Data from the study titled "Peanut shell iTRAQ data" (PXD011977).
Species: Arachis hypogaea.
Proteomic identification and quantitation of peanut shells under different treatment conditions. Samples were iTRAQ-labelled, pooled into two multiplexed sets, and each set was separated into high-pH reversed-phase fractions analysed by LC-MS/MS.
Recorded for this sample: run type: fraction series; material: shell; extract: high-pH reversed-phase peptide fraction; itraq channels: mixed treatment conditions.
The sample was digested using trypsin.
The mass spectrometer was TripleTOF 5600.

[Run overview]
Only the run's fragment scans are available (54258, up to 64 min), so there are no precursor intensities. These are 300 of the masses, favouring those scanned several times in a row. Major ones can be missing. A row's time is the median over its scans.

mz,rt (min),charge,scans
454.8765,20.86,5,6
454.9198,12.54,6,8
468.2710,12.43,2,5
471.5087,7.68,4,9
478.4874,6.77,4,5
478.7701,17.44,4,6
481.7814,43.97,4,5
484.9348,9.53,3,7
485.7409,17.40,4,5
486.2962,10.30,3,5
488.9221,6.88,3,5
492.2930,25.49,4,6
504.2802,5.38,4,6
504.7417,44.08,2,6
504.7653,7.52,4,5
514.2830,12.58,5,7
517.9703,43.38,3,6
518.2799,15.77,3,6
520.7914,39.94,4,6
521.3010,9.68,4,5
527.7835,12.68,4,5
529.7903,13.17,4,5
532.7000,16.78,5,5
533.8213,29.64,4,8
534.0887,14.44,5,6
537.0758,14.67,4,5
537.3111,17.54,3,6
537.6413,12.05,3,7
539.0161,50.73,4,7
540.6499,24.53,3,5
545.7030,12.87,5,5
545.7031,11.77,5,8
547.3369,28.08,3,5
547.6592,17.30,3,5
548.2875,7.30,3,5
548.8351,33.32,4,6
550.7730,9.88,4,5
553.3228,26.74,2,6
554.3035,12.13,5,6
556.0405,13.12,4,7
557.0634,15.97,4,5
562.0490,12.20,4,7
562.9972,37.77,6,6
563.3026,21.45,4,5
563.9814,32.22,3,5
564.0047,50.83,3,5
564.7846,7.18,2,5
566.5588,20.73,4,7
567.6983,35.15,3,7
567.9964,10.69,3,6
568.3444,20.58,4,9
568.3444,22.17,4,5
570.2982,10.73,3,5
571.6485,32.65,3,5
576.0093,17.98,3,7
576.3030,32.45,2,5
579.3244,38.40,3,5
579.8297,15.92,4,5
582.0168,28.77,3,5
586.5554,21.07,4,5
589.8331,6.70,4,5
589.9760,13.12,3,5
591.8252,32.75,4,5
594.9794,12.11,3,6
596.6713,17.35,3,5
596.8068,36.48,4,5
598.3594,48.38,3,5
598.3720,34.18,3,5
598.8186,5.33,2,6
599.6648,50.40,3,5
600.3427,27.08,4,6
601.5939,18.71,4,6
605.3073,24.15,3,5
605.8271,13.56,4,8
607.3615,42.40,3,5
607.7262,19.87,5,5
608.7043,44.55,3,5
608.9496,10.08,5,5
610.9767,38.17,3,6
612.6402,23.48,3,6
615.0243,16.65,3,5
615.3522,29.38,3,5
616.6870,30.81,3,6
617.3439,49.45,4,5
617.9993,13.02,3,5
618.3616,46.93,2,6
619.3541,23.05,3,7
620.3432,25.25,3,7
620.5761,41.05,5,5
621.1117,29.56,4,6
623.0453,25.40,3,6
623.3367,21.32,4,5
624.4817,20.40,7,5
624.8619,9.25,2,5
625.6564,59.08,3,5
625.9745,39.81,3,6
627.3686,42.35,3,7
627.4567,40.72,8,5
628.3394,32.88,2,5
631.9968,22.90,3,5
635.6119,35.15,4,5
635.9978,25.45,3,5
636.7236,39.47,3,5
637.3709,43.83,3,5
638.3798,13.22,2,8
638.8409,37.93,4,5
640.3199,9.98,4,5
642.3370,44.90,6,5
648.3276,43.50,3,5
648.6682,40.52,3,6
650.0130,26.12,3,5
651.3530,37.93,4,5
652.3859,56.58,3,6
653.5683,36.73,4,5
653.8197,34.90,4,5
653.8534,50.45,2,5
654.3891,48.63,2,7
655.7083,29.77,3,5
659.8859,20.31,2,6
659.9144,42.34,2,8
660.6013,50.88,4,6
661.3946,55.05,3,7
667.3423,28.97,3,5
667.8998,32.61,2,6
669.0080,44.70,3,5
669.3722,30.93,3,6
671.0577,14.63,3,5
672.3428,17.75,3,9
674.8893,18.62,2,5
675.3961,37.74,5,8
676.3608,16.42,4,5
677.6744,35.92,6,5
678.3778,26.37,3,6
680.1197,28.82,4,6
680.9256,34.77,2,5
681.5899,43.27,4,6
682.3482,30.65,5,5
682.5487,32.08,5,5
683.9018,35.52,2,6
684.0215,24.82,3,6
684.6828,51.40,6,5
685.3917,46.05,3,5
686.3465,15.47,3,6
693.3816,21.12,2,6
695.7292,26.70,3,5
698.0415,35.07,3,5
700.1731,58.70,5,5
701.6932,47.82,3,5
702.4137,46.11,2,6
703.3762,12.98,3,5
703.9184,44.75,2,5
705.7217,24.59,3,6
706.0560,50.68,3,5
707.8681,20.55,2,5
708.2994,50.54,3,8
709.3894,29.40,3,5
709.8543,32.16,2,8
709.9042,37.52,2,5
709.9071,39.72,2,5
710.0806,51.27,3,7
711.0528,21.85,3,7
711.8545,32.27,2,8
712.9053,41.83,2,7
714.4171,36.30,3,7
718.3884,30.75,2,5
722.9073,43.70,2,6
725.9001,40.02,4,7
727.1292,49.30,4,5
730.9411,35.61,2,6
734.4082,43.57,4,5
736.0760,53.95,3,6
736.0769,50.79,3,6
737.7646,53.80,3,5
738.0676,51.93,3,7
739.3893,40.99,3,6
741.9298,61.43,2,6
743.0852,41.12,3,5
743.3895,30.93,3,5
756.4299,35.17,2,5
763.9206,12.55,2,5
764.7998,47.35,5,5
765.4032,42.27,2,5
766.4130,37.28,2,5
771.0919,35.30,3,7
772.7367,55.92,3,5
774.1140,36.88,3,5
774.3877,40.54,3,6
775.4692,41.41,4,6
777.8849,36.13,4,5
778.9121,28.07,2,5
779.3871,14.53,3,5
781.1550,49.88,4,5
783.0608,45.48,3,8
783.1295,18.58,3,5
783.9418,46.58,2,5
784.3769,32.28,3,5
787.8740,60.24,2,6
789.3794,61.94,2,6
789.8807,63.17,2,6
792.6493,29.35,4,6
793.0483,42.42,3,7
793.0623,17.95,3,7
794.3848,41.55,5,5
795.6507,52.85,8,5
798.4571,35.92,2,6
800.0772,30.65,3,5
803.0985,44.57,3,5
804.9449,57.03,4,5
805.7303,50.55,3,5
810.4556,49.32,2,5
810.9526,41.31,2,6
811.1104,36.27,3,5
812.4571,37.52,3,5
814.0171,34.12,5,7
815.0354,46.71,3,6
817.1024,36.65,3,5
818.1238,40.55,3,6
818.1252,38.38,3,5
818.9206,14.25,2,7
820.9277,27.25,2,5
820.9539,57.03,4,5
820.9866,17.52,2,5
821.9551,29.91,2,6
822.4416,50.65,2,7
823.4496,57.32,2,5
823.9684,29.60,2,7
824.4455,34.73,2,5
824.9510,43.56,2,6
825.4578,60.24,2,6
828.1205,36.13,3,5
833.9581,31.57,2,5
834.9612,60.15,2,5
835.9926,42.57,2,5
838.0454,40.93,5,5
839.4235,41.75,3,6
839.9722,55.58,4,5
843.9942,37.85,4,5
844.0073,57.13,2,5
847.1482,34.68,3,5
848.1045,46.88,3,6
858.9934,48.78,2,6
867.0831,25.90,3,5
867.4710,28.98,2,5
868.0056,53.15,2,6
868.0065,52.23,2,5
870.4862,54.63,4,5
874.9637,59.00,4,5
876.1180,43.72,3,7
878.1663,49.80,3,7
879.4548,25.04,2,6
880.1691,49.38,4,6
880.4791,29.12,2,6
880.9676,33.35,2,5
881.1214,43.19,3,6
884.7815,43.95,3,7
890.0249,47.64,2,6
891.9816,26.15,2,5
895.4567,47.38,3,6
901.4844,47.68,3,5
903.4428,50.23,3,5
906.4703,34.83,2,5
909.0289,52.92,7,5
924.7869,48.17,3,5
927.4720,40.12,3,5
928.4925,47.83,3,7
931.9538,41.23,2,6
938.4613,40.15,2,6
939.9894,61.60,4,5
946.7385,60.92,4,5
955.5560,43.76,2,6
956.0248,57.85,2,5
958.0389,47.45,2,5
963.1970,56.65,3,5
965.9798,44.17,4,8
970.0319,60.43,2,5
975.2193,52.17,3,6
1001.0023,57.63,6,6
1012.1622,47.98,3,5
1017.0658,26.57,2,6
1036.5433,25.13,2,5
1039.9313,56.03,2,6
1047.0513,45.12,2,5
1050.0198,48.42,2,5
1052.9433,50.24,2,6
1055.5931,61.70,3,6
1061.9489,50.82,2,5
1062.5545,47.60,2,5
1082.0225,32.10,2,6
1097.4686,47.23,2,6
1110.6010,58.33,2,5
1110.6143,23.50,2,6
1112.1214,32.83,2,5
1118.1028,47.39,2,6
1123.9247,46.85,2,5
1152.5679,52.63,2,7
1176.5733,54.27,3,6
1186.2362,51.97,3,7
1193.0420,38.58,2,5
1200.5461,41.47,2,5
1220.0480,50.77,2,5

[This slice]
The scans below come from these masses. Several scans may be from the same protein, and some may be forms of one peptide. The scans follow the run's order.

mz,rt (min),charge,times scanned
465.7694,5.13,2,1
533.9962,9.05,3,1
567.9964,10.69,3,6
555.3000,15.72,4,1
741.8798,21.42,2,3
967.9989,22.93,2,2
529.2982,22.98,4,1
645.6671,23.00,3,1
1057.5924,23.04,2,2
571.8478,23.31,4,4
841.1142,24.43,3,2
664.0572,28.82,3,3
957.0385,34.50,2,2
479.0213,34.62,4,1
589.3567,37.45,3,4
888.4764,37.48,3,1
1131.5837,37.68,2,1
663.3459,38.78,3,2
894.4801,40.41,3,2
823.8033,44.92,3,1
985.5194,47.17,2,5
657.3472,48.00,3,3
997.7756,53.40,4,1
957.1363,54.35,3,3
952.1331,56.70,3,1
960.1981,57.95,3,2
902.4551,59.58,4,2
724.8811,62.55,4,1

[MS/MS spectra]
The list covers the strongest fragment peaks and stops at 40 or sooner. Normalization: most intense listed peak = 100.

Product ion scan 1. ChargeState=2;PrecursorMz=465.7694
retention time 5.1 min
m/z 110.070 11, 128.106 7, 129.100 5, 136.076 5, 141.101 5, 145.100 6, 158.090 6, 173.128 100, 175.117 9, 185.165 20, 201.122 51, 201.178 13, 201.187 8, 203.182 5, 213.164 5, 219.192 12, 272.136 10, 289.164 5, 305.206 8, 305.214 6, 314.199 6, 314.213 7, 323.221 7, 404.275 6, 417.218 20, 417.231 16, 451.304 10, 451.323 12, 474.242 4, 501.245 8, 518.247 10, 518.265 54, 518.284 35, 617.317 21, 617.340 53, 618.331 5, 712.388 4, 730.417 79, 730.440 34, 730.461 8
Suggested sequence: TVIVTGAGGR [probable, 95%]
From: NAD(P)-binding domain-containing protein (Ahy_A04g019770, A0A445DGI7)
Peak assignments:
158.090 y1-NH3+
173.128 a2+
175.117 y1+
201.122 b2+
272.136 y3-NH3+
289.164 y3+
417.218 y5+
501.245 y6-NH3+
518.265 y6+
617.340 y7+
730.417 y8+

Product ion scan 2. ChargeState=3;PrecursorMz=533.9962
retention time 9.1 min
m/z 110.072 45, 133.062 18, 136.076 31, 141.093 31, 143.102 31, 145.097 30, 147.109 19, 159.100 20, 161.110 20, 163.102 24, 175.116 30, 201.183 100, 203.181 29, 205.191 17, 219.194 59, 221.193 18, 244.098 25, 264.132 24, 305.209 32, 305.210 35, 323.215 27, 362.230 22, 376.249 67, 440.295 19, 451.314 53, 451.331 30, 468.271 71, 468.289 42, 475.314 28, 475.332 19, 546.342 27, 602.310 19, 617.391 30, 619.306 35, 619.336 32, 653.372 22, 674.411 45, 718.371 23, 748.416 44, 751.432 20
Suggested sequence: no confident match

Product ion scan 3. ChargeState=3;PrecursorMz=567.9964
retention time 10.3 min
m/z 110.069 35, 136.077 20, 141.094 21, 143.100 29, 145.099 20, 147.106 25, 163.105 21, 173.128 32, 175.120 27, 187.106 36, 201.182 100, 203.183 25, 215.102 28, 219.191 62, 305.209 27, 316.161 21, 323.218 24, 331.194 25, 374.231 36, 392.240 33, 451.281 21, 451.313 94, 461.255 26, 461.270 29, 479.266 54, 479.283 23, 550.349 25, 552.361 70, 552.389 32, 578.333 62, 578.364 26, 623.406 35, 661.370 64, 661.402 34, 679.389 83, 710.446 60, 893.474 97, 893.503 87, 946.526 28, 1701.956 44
Suggested sequence: (itraq8)-SSVTVDVSATK(itraq8) [secure, 99%]
From: Protein TIC 40, chloroplastic (Ahy_B01g051547, A0A445AM53)
Peak assignments:
305.209 cleaved tag
392.240 b1+
451.281 a2+
451.313 y1+
461.270 b2-H2O+
479.283 b2+
550.349 a3+
552.361 y2+
578.333 b3+
623.406 y3+
661.370 b4-H2O+
679.389 b4+
710.446 y4+
893.474 b6+

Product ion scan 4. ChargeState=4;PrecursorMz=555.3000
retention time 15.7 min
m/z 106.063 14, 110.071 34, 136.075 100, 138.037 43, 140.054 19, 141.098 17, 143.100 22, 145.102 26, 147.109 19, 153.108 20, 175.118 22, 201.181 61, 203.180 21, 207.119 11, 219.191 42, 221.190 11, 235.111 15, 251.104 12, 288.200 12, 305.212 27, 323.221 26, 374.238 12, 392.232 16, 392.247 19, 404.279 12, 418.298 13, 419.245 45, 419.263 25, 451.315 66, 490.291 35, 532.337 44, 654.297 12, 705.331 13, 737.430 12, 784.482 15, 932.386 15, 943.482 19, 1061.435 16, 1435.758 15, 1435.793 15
Suggested sequence: unknown

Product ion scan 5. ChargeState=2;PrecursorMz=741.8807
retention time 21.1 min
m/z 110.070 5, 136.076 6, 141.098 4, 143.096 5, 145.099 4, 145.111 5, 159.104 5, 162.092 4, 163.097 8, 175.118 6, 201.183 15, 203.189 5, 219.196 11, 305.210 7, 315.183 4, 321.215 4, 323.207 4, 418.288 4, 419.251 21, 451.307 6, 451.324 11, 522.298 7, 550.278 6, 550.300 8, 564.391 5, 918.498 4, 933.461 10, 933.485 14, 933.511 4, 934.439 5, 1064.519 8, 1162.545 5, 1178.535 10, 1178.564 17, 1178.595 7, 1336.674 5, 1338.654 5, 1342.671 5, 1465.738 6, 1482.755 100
Suggested sequence: (itraq8)-NMPGTIMAMGR [probable, 90%]
From: dihydroxy-acid dehydratase (Ahy_A04g021271, A0A445DJW8)
Peak assignments:
175.118 y1+
305.210 cleaved tag
419.251 b1+
522.298 a2+
550.300 b2+
918.498 b6+
933.461 y9+
1064.519 y10+
1482.755 prec+

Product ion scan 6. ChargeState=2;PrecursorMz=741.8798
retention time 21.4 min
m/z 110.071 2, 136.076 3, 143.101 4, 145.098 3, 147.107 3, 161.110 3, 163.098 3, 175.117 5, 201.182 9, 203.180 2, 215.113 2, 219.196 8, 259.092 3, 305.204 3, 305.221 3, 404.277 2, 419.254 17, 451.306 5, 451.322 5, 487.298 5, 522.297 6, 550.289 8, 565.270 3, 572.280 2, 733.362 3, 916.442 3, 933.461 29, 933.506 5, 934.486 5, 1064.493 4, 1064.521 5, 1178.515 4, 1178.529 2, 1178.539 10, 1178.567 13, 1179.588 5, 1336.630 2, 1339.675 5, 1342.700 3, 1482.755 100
Same precursor as scan 5 and at about the same time. Recurring here: scan 5's b1+, b2+, y1+ and y9+.
Suggested sequence: (itraq8)-NMPGTIMAMGR [probable, 90%]
From: dihydroxy-acid dehydratase (Ahy_A04g021271, A0A445DJW8)
Peak assignments:
175.117 y1+
215.113 y2-NH3+
419.254 b1+
522.297 a2+
550.289 b2+
565.270 y5+
733.362 prec-NH3++
916.442 y9-NH3+
933.461 y9+
1064.493 y10+

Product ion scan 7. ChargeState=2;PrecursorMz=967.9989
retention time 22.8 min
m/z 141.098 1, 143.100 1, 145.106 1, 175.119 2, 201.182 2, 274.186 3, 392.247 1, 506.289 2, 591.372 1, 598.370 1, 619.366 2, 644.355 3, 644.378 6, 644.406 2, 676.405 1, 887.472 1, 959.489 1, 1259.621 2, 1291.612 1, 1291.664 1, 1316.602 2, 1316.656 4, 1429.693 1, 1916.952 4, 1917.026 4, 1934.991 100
Suggested sequence: (itraq8)-SNLGGWEQDQLEVR [secure, 99%]
From: Uncharacterized protein (Ahy_B09g099268, A0A444XTH0)
Peak assignments:
175.119 y1+
274.186 y2+
392.247 b1+
506.289 b2+
591.372 a3+
619.366 b3+
644.378 y5+
676.405 b4+
887.472 y7+
959.489 prec-NH3++
1259.621 y10+
1291.612 b9+
1316.602 y11+
1429.693 y12+
1934.991 prec+

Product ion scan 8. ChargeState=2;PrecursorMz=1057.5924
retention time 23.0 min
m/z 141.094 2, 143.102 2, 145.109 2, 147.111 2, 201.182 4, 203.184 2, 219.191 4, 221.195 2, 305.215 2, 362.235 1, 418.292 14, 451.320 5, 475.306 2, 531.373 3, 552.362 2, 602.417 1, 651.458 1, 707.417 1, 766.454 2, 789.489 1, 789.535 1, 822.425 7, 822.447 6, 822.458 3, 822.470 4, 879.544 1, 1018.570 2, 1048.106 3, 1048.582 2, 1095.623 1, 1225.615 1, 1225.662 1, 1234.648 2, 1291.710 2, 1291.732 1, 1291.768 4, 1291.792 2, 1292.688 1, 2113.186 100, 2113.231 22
Suggested sequence: (itraq8)-ITSTDPVTDIDVTK(itraq8) with an M+1 precursor [secure, 99%]
From: HP domain-containing protein (Ahy_A04g020442, A0A445DHP5)
Peak assignments:
418.292 b1+
451.320 y1+
552.362 y2+
707.417 b4+
766.454 y4+
822.447 b5+
879.544 y5+
1018.570 b7+
1048.106 prec-H2O++
1048.582 prec-NH3++
1095.623 y7+
1234.648 b9+
1291.732 y9+
2113.186 prec+

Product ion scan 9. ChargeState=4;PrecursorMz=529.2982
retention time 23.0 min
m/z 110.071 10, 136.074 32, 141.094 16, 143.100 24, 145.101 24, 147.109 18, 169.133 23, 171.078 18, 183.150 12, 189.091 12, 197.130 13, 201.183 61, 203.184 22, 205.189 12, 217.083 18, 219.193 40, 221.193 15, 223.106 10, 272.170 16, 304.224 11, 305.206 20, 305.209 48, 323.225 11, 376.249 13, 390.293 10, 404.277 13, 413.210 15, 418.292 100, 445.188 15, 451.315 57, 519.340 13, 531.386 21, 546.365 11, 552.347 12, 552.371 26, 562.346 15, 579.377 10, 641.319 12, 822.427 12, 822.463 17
Suggested sequence: (itraq8)-ITSTDPVTDIDVTK(itraq8) with an M+1 precursor [uncertain, 50%]
From: HP domain-containing protein (Ahy_A04g020442, A0A445DHP5), if the peptide is right
Peak assignments:
305.209 cleaved tag
390.293 a1+
418.292 b1+
445.188 internal TDID
451.315 y1+
519.340 b2+
552.371 y2+
822.463 b5+

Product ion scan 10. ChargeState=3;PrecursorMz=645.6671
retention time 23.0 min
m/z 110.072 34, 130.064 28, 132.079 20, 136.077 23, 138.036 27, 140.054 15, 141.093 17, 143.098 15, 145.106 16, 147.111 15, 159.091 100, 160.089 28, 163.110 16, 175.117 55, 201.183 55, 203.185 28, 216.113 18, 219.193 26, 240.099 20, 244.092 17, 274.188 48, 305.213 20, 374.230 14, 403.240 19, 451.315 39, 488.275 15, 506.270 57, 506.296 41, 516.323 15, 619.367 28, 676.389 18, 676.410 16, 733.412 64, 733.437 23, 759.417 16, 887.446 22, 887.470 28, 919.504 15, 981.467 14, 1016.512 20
Same neutral mass as scan 7, in a different charge state and at about the same time. Recurring here: that scan's b2+, b3+, b4+, y1+, y2+ and y7+.
Suggested sequence: (itraq8)-SNLGGWEQDQLEVR [secure, 99%]
From: Uncharacterized protein (Ahy_B09g099268, A0A444XTH0)
Peak assignments:
159.091 W immonium
175.117 y1+
274.188 y2+
305.213 cleaved tag
403.240 y3+
488.275 b2-H2O+
506.296 b2+
516.323 y4+
619.367 b3+
676.389 b4+
733.412 b5+
759.417 y6+
887.470 y7+
919.504 b6+
1016.512 y8+

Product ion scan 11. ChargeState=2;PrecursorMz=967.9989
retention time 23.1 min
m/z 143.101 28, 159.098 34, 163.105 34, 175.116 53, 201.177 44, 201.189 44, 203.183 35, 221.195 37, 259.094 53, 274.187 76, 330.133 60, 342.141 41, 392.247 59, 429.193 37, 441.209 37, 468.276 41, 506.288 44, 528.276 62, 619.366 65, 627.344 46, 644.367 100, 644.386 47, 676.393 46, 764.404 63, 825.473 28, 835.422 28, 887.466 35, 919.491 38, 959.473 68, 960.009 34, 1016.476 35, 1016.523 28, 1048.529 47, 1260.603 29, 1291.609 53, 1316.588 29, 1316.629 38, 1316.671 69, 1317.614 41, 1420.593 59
The same precursor as scan 7 and at about the same time. Shared peaks include that scan's b3+, b4+, b9+, y1+, y2+, y5+, y7+ and y11+.
Suggested sequence: (itraq8)-SNLGGWEQDQLEVR [secure, 99%]
From: Uncharacterized protein (Ahy_B09g099268, A0A444XTH0)
Peak assignments:
175.116 y1+
274.187 y2+
392.247 b1+
506.288 b2+
619.366 b3+
627.344 y5-NH3+
644.367 y5+
676.393 b4+
887.466 y7+
919.491 b6+
959.473 prec-NH3++
1048.529 b7+
1291.609 b9+
1316.629 y11+

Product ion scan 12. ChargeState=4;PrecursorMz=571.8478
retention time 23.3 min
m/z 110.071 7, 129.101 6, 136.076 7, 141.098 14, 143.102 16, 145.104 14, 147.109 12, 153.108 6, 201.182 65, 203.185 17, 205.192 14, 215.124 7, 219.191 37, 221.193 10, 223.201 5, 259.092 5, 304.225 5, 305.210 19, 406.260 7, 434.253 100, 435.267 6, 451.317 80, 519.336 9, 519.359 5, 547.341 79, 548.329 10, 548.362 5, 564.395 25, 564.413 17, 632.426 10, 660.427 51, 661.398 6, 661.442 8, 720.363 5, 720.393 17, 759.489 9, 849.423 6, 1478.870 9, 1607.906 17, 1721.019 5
Suggested sequence: (itraq8)-ELLVGK(itraq8)DDELLK(itraq8) [secure, 99%]
From: NAD(P)-binding domain-containing protein (Ahy_A04g019770, A0A445DGI7)
Peak assignments:
305.210 cleaved tag
406.260 a1+
434.253 b1+
435.267 y10++++
451.317 y1+
519.336 a2+
547.341 b2+
564.395 y2+
632.426 a3+
660.427 b3+
759.489 b4+
1478.870 b8+
1607.906 b9+
1721.019 b10+

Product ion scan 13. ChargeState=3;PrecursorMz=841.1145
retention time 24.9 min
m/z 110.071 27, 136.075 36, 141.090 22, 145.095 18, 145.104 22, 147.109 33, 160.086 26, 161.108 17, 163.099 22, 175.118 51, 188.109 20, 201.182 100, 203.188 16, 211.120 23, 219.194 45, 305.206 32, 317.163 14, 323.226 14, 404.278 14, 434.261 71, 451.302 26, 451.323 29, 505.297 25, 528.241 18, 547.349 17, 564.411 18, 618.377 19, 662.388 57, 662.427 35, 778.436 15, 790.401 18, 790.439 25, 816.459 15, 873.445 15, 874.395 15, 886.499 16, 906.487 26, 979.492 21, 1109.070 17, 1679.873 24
Suggested sequence: (itraq8)-EIQDETYK(itraq8)EDGVALFR [probable, 90%]
From: HP domain-containing protein (Ahy_A04g020442, A0A445DHP5)
Peak assignments:
136.075 Y immonium
175.118 y1+
434.261 b1+
547.349 b2+
662.388 y6+
790.439 b4+
906.487 y8+
979.492 y14-NH3++

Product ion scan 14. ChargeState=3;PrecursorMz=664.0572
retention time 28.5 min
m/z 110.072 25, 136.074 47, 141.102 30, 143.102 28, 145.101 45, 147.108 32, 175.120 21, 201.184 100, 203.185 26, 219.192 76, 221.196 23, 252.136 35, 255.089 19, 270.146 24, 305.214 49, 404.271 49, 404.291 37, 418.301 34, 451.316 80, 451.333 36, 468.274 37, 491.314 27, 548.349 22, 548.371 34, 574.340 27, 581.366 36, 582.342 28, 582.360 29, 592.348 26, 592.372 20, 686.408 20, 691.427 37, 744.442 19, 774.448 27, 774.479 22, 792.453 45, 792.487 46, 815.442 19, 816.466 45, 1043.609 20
Suggested sequence: (itraq8)-VSTVTPATISFMK(itraq8) [secure, 99%]
From: Ubiquinone biosynthesis monooxygenase COQ6, mitochondrial (COQ6, A0A444ZNL2)
Peak assignments:
252.136 internal TPA-H2O
270.146 internal TPA
305.214 cleaved tag
451.316 y1+
491.314 b2+
574.340 b3-H2O+
582.360 y2+
592.372 b3+
691.427 b4+
774.479 b5-H2O+
792.487 b5+
816.466 y4+
1043.609 b8-H2O+

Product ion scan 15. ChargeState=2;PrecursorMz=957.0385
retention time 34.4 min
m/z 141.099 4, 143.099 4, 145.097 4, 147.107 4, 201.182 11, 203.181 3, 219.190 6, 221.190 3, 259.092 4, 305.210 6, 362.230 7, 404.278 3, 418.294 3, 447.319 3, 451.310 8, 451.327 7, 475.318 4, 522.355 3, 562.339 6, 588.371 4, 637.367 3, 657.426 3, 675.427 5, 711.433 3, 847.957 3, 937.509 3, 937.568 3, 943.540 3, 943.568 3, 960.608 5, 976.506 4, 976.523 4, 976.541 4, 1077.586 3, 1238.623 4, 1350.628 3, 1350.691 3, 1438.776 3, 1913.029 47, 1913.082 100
Suggested sequence: (itraq8)-GLSIWDTFTHK(itraq8) [secure, 99%]
From: Beta-glucosidase (Ahy_B10g105922, A0A444X9J0)
Peak assignments:
305.210 cleaved tag
362.230 b1+
447.319 a2+
451.310 y1+
475.318 b2+
562.339 b3+
588.371 y2+
657.426 b4-H2O+
675.427 b4+
976.541 b6+
1077.586 b7+
1238.623 y7+
1438.776 y9+

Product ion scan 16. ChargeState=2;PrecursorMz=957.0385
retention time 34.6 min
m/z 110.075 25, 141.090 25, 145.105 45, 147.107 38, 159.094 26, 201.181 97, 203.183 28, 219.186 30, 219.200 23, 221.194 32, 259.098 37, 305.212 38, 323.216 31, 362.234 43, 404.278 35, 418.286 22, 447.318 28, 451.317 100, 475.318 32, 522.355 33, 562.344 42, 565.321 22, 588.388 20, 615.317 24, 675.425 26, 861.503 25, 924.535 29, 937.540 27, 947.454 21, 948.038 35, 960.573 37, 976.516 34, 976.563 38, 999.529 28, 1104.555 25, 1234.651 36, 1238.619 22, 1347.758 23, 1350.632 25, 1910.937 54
Same precursor as scan 15 and at about the same time. The peaks in common include that scan's b1+, b2+, b3+, b4+ and y1+.
Suggested sequence: (itraq8)-GLSIWDTFTHK(itraq8) [secure, 99%]
From: Beta-glucosidase (Ahy_B10g105922, A0A444X9J0)
Peak assignments:
159.094 W immonium
305.212 cleaved tag
362.234 b1+
447.318 a2+
451.317 y1+
475.318 b2+
562.344 b3+
588.388 y2+
675.425 b4+
861.503 b5+
937.540 y5+
948.038 prec-H2O++

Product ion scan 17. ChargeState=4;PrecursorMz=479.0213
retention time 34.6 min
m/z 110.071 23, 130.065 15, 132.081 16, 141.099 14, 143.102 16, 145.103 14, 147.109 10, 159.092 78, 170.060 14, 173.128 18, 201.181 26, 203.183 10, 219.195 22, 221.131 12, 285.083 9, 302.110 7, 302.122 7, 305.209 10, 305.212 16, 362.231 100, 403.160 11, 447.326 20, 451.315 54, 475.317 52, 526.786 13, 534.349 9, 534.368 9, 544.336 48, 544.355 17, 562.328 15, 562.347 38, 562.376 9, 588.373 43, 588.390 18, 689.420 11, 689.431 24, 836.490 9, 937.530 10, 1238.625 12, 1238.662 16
The same neutral mass as scan 15, in a different charge state and at about the same time. The peaks in common include that scan's b1+, b2+, b3+, y1+, y2+ and y7+.
Suggested sequence: (itraq8)-GLSIWDTFTHK(itraq8) [secure, 99%]
From: Beta-glucosidase (Ahy_B10g105922, A0A444X9J0)
Peak assignments:
110.071 H immonium
159.092 W immonium
302.110 internal WD
305.212 cleaved tag
362.231 b1+
403.160 internal WDT
447.326 a2+
451.315 y1+
475.317 b2+
526.786 y6++
534.349 a3+
544.336 b3-H2O+
562.347 b3+
588.373 y2+
689.420 y3+
836.490 y4+
937.530 y5+
1238.625 y7+

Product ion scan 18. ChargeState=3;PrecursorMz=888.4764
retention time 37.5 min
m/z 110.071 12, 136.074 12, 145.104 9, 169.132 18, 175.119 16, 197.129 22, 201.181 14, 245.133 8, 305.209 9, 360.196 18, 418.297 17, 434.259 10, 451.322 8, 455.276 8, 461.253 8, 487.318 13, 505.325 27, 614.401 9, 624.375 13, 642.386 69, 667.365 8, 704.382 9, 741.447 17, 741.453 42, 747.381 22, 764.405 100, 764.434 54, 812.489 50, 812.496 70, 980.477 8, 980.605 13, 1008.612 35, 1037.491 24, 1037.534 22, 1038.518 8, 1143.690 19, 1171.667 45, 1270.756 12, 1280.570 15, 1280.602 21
Suggested sequence: (itraq8)-LSHVAPVYVINEGSEPPFFTR [secure, 99%]
From: HP domain-containing protein (Ahy_A04g020442, A0A445DHP5)
Peak assignments:
110.071 H immonium
136.074 Y immonium
169.132 internal PV-CO
175.119 y1+
197.129 internal PV
305.209 cleaved tag
418.297 b1+
455.276 b6++
487.318 b2-H2O+
505.325 b2+
614.401 a3+
624.375 b3-H2O+
642.386 b3+
667.365 y5+
741.453 b4+
747.381 y6-NH3+
764.405 y6+
812.496 b5+
980.477 y8+
1008.612 b7+
1037.491 y9+
1171.667 b8+
1270.756 b9+
1280.602 y11+

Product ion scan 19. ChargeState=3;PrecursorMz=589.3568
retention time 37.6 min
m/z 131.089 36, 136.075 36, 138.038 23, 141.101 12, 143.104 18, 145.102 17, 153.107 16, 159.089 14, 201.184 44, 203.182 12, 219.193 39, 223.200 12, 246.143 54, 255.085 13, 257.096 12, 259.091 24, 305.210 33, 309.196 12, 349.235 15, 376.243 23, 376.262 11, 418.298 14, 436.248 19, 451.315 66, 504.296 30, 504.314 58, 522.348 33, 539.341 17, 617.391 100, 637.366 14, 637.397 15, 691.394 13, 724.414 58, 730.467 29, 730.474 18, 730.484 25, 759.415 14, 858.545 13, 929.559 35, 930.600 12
Suggested sequence: (itraq8)-AQLLQALSDAK(itraq8) [secure, 99%]
From: 65-kDa microtubule-associated protein (Ahy_B07g088720, A0A444YF82)
Peak assignments:
305.210 cleaved tag
376.243 b1+
451.315 y1+
504.314 b2+
522.348 y2+
617.391 b3+
724.414 y4+
730.474 b4+
858.545 b5+
929.559 b6+

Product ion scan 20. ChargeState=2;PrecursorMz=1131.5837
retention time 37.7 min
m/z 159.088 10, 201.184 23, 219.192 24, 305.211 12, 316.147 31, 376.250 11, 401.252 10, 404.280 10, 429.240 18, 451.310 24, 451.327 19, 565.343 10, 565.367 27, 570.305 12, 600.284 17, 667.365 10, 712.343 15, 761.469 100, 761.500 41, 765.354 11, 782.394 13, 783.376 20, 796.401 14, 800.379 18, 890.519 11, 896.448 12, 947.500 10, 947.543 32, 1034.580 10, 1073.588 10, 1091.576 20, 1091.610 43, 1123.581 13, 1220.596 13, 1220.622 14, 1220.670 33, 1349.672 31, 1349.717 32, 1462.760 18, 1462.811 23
Suggested sequence: TVDLWNALEEGSGEPVNK(itraq8) [secure, 99%]
From: Aminopeptidase (Ahy_A07g033251, A0A445C8Y0)
Peak assignments:
159.088 W immonium
305.211 cleaved tag
316.147 b3+
429.240 b4+
451.310 y1+
565.367 y2+
712.343 b6-NH3+
761.469 y4+
782.394 b7-H2O+
783.376 b7-NH3+
800.379 b7+
890.519 y5+
896.448 b8-NH3+
947.543 y6+
1034.580 y7+
1073.588 y8-H2O+
1091.610 y8+
1220.622 y9+
1349.672 y10+
1462.760 y11+

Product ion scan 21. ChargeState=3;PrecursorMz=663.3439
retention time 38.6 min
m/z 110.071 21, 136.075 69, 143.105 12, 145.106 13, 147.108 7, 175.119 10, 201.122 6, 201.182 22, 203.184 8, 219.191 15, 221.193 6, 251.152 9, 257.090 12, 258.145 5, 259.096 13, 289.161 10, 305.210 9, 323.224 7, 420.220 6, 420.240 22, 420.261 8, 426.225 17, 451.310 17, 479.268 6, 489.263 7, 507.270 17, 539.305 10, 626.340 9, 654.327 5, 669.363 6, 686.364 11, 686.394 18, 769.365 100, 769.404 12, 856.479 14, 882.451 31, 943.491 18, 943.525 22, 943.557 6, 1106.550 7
Suggested sequence: (itraq8)-DSFDLYSGLFLHNR [secure, 99%]
From: Prephenate/arogenate dehydrogenase domain-containing protein (Ahy_A07g031790, A0A445C535)
Peak assignments:
110.071 H immonium
136.075 Y immonium
175.119 y1+
251.152 internal LH
258.145 internal SGL
289.161 y2+
305.210 cleaved tag
420.240 b1+
426.225 y3+
489.263 b2-H2O+
507.270 b2+
539.305 y4+
626.340 a3+
686.364 y5+
769.365 b4+
856.479 y7+
882.451 b5+

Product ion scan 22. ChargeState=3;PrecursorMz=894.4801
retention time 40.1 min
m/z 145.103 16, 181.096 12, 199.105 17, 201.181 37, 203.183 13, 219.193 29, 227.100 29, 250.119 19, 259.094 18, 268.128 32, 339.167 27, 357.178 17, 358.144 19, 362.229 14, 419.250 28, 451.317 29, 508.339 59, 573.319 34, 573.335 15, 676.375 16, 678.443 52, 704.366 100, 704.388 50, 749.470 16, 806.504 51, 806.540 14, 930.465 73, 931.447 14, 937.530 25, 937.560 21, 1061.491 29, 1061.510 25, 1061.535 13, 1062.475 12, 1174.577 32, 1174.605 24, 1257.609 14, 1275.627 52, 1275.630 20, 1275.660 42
Suggested sequence: (itraq8)-GGPGMPEMLTPTSAIMGAGLGK(itraq8) [secure, 99%]
From: dihydroxy-acid dehydratase (Ahy_A04g021271, A0A445DJW8)
Peak assignments:
181.096 internal TP-H2O
199.105 internal TP
227.100 internal PE
357.178 internal PTSA
358.144 internal MPE
362.229 b1+
419.250 b2+
451.317 y1+
508.339 y2+
573.335 b4+
676.375 a5+
678.443 y4+
704.366 b5+
749.470 y5+
806.504 y6+
930.465 b7+
937.530 y7+
1061.510 b8+
1174.577 b9+
1257.609 b10-H2O+
1275.630 b10+

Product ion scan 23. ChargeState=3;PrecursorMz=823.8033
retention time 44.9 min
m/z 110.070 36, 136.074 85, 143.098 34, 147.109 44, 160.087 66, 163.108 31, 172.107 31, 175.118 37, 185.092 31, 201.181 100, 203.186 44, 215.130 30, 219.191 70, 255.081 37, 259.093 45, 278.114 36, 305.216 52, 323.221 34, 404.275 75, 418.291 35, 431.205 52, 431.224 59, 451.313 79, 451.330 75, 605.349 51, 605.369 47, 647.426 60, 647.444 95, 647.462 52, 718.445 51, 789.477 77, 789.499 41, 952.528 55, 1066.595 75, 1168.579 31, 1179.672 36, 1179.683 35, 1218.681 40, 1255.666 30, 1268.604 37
Suggested sequence: (itraq8)-VSNIAYNIVN(deam)GIC(cam)VPVK(itraq8) [uncertain, 55%]
From: Purple acid phosphatase (Ahy_B03g067423, A0A445A6R5), if the peptide is right
Peak assignments:
136.074 Y immonium
404.275 b1+
451.313 y1+
605.349 b3+
647.444 y3+
718.445 b4+
789.477 b5+
952.528 b6+
1066.595 b7+
1179.672 b8+

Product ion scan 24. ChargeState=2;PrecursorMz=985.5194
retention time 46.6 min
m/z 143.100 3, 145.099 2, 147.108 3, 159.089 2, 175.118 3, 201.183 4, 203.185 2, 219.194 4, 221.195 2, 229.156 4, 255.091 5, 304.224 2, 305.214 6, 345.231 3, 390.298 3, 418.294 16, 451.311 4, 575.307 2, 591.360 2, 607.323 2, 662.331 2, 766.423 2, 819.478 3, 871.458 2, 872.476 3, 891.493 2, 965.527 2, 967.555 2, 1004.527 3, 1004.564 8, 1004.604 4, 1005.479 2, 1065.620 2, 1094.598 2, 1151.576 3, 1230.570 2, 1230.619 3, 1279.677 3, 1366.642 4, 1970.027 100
Suggested sequence: (itraq8)-IWSQFVNESTEGLR [secure, 99%]
From: Aminopeptidase (Ahy_A07g033251, A0A445C8Y0)
Peak assignments:
159.089 W immonium
175.118 y1+
305.214 cleaved tag
345.231 y3+
390.298 a1+
418.294 b1+
575.307 y5+
819.478 b4+
1065.620 b6+
1151.576 y10+
1366.642 y12+
1970.027 prec+

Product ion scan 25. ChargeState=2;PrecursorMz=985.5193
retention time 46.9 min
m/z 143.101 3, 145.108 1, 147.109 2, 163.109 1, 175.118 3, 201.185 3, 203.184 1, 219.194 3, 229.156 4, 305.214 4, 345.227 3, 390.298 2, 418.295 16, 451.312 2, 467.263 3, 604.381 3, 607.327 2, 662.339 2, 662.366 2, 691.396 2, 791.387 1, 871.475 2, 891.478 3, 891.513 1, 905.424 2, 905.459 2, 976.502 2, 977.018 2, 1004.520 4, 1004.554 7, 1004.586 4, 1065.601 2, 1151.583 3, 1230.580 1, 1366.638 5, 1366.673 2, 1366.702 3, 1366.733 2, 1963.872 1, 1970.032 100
The same precursor as scan 24 and at about the same time. Recurring here: that scan's b1+, b6+, y1+, y3+ and y10+.
Suggested sequence: (itraq8)-IWSQFVNESTEGLR [secure, 99%]
From: Aminopeptidase (Ahy_A07g033251, A0A445C8Y0)
Peak assignments:
175.118 y1+
305.214 cleaved tag
345.227 y3+
390.298 a1+
418.295 b1+
604.381 b2+
662.339 y6+
691.396 b3+
791.387 y7+
905.424 y8+
976.502 prec-H2O++
977.018 prec-NH3++
1004.520 y9+
1065.601 b6+
1151.583 y10+
1366.673 y12+
1970.032 prec+

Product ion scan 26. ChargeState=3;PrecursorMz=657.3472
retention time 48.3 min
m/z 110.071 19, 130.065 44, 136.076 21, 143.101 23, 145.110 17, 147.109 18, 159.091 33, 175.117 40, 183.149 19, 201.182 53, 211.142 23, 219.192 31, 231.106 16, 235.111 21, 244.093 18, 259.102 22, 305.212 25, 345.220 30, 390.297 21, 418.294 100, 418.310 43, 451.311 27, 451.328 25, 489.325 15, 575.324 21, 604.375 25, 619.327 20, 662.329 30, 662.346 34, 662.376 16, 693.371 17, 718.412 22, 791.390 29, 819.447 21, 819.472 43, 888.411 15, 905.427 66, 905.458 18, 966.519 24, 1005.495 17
The same neutral mass as scan 25, at another charge. Shared peaks include that scan's b1+, b2+, y1+, y3+, y6+, y7+ and y8+.
Suggested sequence: (itraq8)-IWSQFVNESTEGLR [secure, 99%]
From: Aminopeptidase (Ahy_A07g033251, A0A445C8Y0)
Peak assignments:
159.091 W immonium
175.117 y1+
244.093 internal NE
305.212 cleaved tag
345.220 y3+
390.297 a1+
418.294 b1+
575.324 y5+
604.375 b2+
662.346 y6+
791.390 y7+
819.472 b4+
888.411 y8-NH3+
905.427 y8+
966.519 b5+

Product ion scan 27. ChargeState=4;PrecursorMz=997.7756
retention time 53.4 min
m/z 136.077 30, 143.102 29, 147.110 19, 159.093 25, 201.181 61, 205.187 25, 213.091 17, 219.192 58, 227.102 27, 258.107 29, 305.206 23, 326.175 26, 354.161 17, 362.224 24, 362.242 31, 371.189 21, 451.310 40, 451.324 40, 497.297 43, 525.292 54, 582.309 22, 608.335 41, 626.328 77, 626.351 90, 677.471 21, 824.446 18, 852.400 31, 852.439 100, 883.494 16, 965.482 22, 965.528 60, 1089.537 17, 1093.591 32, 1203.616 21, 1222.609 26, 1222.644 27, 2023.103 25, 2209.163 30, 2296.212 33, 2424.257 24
Suggested sequence: (itraq8)-GYTPELQELTQQSWAADMNQRPSFIDILK(itraq8) [probable, 90%]
From: non-specific serine/threonine protein kinase (Ahy_A03g010860, A0A445DNT0)
Peak assignments:
136.077 Y immonium
159.093 W immonium
227.102 internal PE
258.107 internal QE
451.324 y1+
497.297 a2+
525.292 b2+
608.335 b3-H2O+
626.351 b3+
824.446 a5+
852.439 b5+
883.494 y12++
965.528 b6+
1093.591 b7+
1203.616 y18-H2O++
1222.609 b8+
2023.103 y15+
2209.163 y16+
2296.212 y17+
2424.257 y18+

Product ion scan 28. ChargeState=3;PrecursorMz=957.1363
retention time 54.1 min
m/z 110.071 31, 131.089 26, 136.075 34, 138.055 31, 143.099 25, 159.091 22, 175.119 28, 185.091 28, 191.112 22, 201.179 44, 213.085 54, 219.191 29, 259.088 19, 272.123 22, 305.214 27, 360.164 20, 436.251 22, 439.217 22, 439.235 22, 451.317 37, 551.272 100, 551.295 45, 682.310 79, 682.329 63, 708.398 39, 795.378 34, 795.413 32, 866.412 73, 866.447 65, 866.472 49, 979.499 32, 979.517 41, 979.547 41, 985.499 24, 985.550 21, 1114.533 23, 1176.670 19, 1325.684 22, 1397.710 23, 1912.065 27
Suggested sequence: (itraq8)-MDMIAIPDFAAGAM(ox)ENYGLVTYR [secure, 99%]
From: Aminopeptidase (Ahy_A07g033251, A0A445C8Y0)
Peak assignments:
136.075 Y immonium
175.119 y1+
436.251 b1+
439.235 y3+
551.272 b2+
682.329 b3+
708.398 y6+
795.413 b4+
866.447 b5+
979.517 b6+
985.499 y8+
1114.533 y9+

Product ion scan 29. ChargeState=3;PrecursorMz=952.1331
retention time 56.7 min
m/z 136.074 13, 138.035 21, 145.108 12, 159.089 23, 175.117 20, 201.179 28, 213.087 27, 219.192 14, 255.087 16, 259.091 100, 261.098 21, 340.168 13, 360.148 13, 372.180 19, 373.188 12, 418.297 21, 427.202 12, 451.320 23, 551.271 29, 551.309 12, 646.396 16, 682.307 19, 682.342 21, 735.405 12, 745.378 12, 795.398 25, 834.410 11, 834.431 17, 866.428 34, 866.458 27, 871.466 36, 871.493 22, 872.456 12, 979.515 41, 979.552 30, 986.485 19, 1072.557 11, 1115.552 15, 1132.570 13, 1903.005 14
Against scan 28, this peptide measures about 15.01 Da lighter. The peaks in common include that scan's b2+, b4+, b5+, b6+ and y1+.
Suggested sequence: (itraq8)-MDMIAIPDFAAGAMEN(deam)YGLVTYR [probable, 85%]
From: Aminopeptidase (Ahy_A07g033251, A0A445C8Y0)
Peak assignments:
136.074 Y immonium
175.117 y1+
551.271 b2+
682.307 b3+
795.398 b4+
866.428 b5+
871.466 y7+
979.515 b6+
986.485 y8+
1115.552 y9+

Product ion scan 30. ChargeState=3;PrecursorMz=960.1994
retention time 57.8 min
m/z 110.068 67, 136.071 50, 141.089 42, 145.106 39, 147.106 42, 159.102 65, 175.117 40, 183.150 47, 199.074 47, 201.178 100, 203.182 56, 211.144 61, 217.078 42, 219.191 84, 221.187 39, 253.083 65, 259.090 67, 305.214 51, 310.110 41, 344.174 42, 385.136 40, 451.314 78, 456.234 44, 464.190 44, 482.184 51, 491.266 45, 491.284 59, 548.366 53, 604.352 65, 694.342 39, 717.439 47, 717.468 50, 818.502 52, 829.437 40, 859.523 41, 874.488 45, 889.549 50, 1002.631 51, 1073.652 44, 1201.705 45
Suggested sequence: (itraq8)-GEILTALAQFGHDLTLEEANK(itraq8) [probable, 90%]
From: Aminopeptidase (Ahy_A07g033251, A0A445C8Y0)
Peak assignments:
305.214 cleaved tag
451.314 y1+
491.284 b2+
604.352 b3+
717.439 b4+
818.502 b5+
829.437 b13++
1002.631 b7+
1073.652 b8+
1201.705 b9+

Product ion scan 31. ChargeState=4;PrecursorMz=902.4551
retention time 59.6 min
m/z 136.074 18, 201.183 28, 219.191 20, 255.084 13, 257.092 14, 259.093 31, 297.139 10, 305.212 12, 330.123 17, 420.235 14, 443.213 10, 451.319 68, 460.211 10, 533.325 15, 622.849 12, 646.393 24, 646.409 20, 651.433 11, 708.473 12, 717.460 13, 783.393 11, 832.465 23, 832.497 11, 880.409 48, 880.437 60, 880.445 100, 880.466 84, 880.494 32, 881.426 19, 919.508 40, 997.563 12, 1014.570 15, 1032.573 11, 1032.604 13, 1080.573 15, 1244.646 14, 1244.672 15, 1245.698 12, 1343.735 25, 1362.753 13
Suggested sequence: (itraq8)-DLIADSIETVMSAQWYDGNISIPGC(cam)DK(itraq8) [probable, 90%]
From: dihydroxy-acid dehydratase (Ahy_A04g021271, A0A445DJW8)
Peak assignments:
136.074 Y immonium
305.212 cleaved tag
420.235 b1+
451.319 y1+
533.325 b2+
646.409 b3+
783.393 y4+
832.465 b5+
880.445 y5+
919.508 b6+
1014.570 b7-H2O+
1032.573 b7+
1080.573 y7+
1244.672 b9-H2O+
1343.735 b10-H2O+

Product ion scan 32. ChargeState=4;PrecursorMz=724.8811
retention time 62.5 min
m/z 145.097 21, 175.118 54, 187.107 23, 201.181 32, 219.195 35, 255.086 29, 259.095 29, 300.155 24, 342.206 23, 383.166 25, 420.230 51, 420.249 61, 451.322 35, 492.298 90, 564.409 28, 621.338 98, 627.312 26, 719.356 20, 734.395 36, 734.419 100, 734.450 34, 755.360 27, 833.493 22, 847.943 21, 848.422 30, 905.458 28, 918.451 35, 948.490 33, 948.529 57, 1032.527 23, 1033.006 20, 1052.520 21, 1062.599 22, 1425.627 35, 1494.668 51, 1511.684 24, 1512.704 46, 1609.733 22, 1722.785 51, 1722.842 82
Suggested sequence: (itraq8)-N(deam)GYDLNRN(deam)GDSPLLLDVLEGFLR [probable, 85%]; or (itraq8)-N(deam)GYDLN(deam)RNGDSPLLLDVLEGFLR [outside chance, 15%]
Too few site-determining ions to place the modification firmly.
From: Uncharacterized protein (Ahy_A09g041756, A0A445BDV2)
Peak assignments under the best match:
175.118 y1+
300.155 internal LEG
342.206 internal LLD
420.249 b1+
492.298 y4+
621.338 y5+
627.312 b8++
734.419 y6+
755.360 b4+
833.493 y7+
918.451 b14++
948.529 y8+
1032.527 b16++
1062.599 y19-H2O++
1425.627 b10+
1494.668 b11-H2O+
1512.704 b11+
1609.733 b12+
1722.842 b13+

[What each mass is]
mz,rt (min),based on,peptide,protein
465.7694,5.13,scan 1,TVIVTGAGGR,NAD(P)-binding domain-containing protein (A0A445DGI7)
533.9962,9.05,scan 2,unlabelled,-
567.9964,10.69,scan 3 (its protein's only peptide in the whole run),(itraq8)-SSVTVDVSATK(itraq8),"Protein TIC 40, chloroplastic (A0A445AM53) (rests on one peptide)"
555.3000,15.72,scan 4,unlabelled,-
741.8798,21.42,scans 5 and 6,(itraq8)-NMPGTIMAMGR,dihydroxy-acid dehydratase (A0A445DJW8)
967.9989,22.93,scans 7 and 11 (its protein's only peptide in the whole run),(itraq8)-SNLGGWEQDQLEVR,Uncharacterized protein (A0A444XTH0) (rests on one peptide)
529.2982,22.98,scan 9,(itraq8)-ITSTDPVTDIDVTK(itraq8) with an M+1 precursor (only a guess),"HP domain-containing protein (A0A445DHP5), if the peptide is right"
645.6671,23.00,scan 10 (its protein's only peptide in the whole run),(itraq8)-SNLGGWEQDQLEVR,Uncharacterized protein (A0A444XTH0) (rests on one peptide)
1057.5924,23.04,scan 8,(itraq8)-ITSTDPVTDIDVTK(itraq8) with an M+1 precursor,HP domain-containing protein (A0A445DHP5)
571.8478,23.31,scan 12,(itraq8)-ELLVGK(itraq8)DDELLK(itraq8),NAD(P)-binding domain-containing protein (A0A445DGI7)
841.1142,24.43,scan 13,(itraq8)-EIQDETYK(itraq8)EDGVALFR,HP domain-containing protein (A0A445DHP5)
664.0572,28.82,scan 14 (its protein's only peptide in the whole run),(itraq8)-VSTVTPATISFMK(itraq8),COQ6 (rests on one peptide)
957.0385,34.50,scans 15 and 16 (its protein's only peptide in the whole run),(itraq8)-GLSIWDTFTHK(itraq8),Beta-glucosidase (A0A444X9J0) (rests on one peptide)
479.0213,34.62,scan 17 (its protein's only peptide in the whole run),(itraq8)-GLSIWDTFTHK(itraq8),Beta-glucosidase (A0A444X9J0) (rests on one peptide)
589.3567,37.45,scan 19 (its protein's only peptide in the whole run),(itraq8)-AQLLQALSDAK(itraq8),65-kDa microtubule-associated protein (A0A444YF82) (rests on one peptide)
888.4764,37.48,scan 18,(itraq8)-LSHVAPVYVINEGSEPPFFTR,HP domain-containing protein (A0A445DHP5)
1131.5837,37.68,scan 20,TVDLWNALEEGSGEPVNK(itraq8),Aminopeptidase (A0A445C8Y0)
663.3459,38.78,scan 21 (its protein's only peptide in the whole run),(itraq8)-DSFDLYSGLFLHNR,Prephenate/arogenate dehydrogenase domain-containing protein (A0A445C535) (rests on one peptide)
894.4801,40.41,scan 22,(itraq8)-GGPGMPEMLTPTSAIMGAGLGK(itraq8),dihydroxy-acid dehydratase (A0A445DJW8)
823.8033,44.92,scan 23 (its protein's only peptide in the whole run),(itraq8)-VSNIAYNIVN(deam)GIC(cam)VPVK(itraq8) (uncertain),"Purple acid phosphatase (A0A445A6R5), if the peptide is right (rests on one peptide)"
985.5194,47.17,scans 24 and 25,(itraq8)-IWSQFVNESTEGLR,Aminopeptidase (A0A445C8Y0)
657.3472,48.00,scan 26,(itraq8)-IWSQFVNESTEGLR,Aminopeptidase (A0A445C8Y0)
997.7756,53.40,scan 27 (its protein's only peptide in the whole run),(itraq8)-GYTPELQELTQQSWAADMNQRPSFIDILK(itraq8),non-specific serine/threonine protein kinase (A0A445DNT0) (rests on one peptide)
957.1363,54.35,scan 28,(itraq8)-MDMIAIPDFAAGAM(ox)ENYGLVTYR,Aminopeptidase (A0A445C8Y0)
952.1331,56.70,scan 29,(itraq8)-MDMIAIPDFAAGAMEN(deam)YGLVTYR,Aminopeptidase (A0A445C8Y0)
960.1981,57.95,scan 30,(itraq8)-GEILTALAQFGHDLTLEEANK(itraq8),Aminopeptidase (A0A445C8Y0)
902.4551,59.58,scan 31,(itraq8)-DLIADSIETVMSAQWYDGNISIPGC(cam)DK(itraq8),dihydroxy-acid dehydratase (A0A445DJW8)
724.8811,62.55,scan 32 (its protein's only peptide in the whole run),(itraq8)-N(deam)GYDLNRN(deam)GDSPLLLDVLEGFLR (site uncertain),Uncharacterized protein (A0A445BDV2) (rests on one peptide)

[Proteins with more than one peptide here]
- Scans 1 and 12: 2 peptides of NAD(P)-binding domain-containing protein (Ahy_A04g019770, A0A445DGI7). These scans cover residues 70-79 and 699-710 of its 826 residues.
- Scans 5, 6, 22 and 31: 3 peptides of dihydroxy-acid dehydratase (Ahy_A04g021271, A0A445DJW8). These scans cover residues 147-184 and 489-510 of its 606 residues.
- Scans 8, 13 and 18: 3 peptides of HP domain-containing protein (Ahy_A04g020442, A0A445DHP5). These scans cover residues 504-519, 690-710 and 910-923 of its 975 residues. Scan 9 may belong here too.
- Scans 20, 24, 25, 26, 28, 29 and 30: 4 peptides of Aminopeptidase (Ahy_A07g033251, A0A445C8Y0). These scans cover residues 285-307, 375-388, 454-471 and 688-708 of its 902 residues.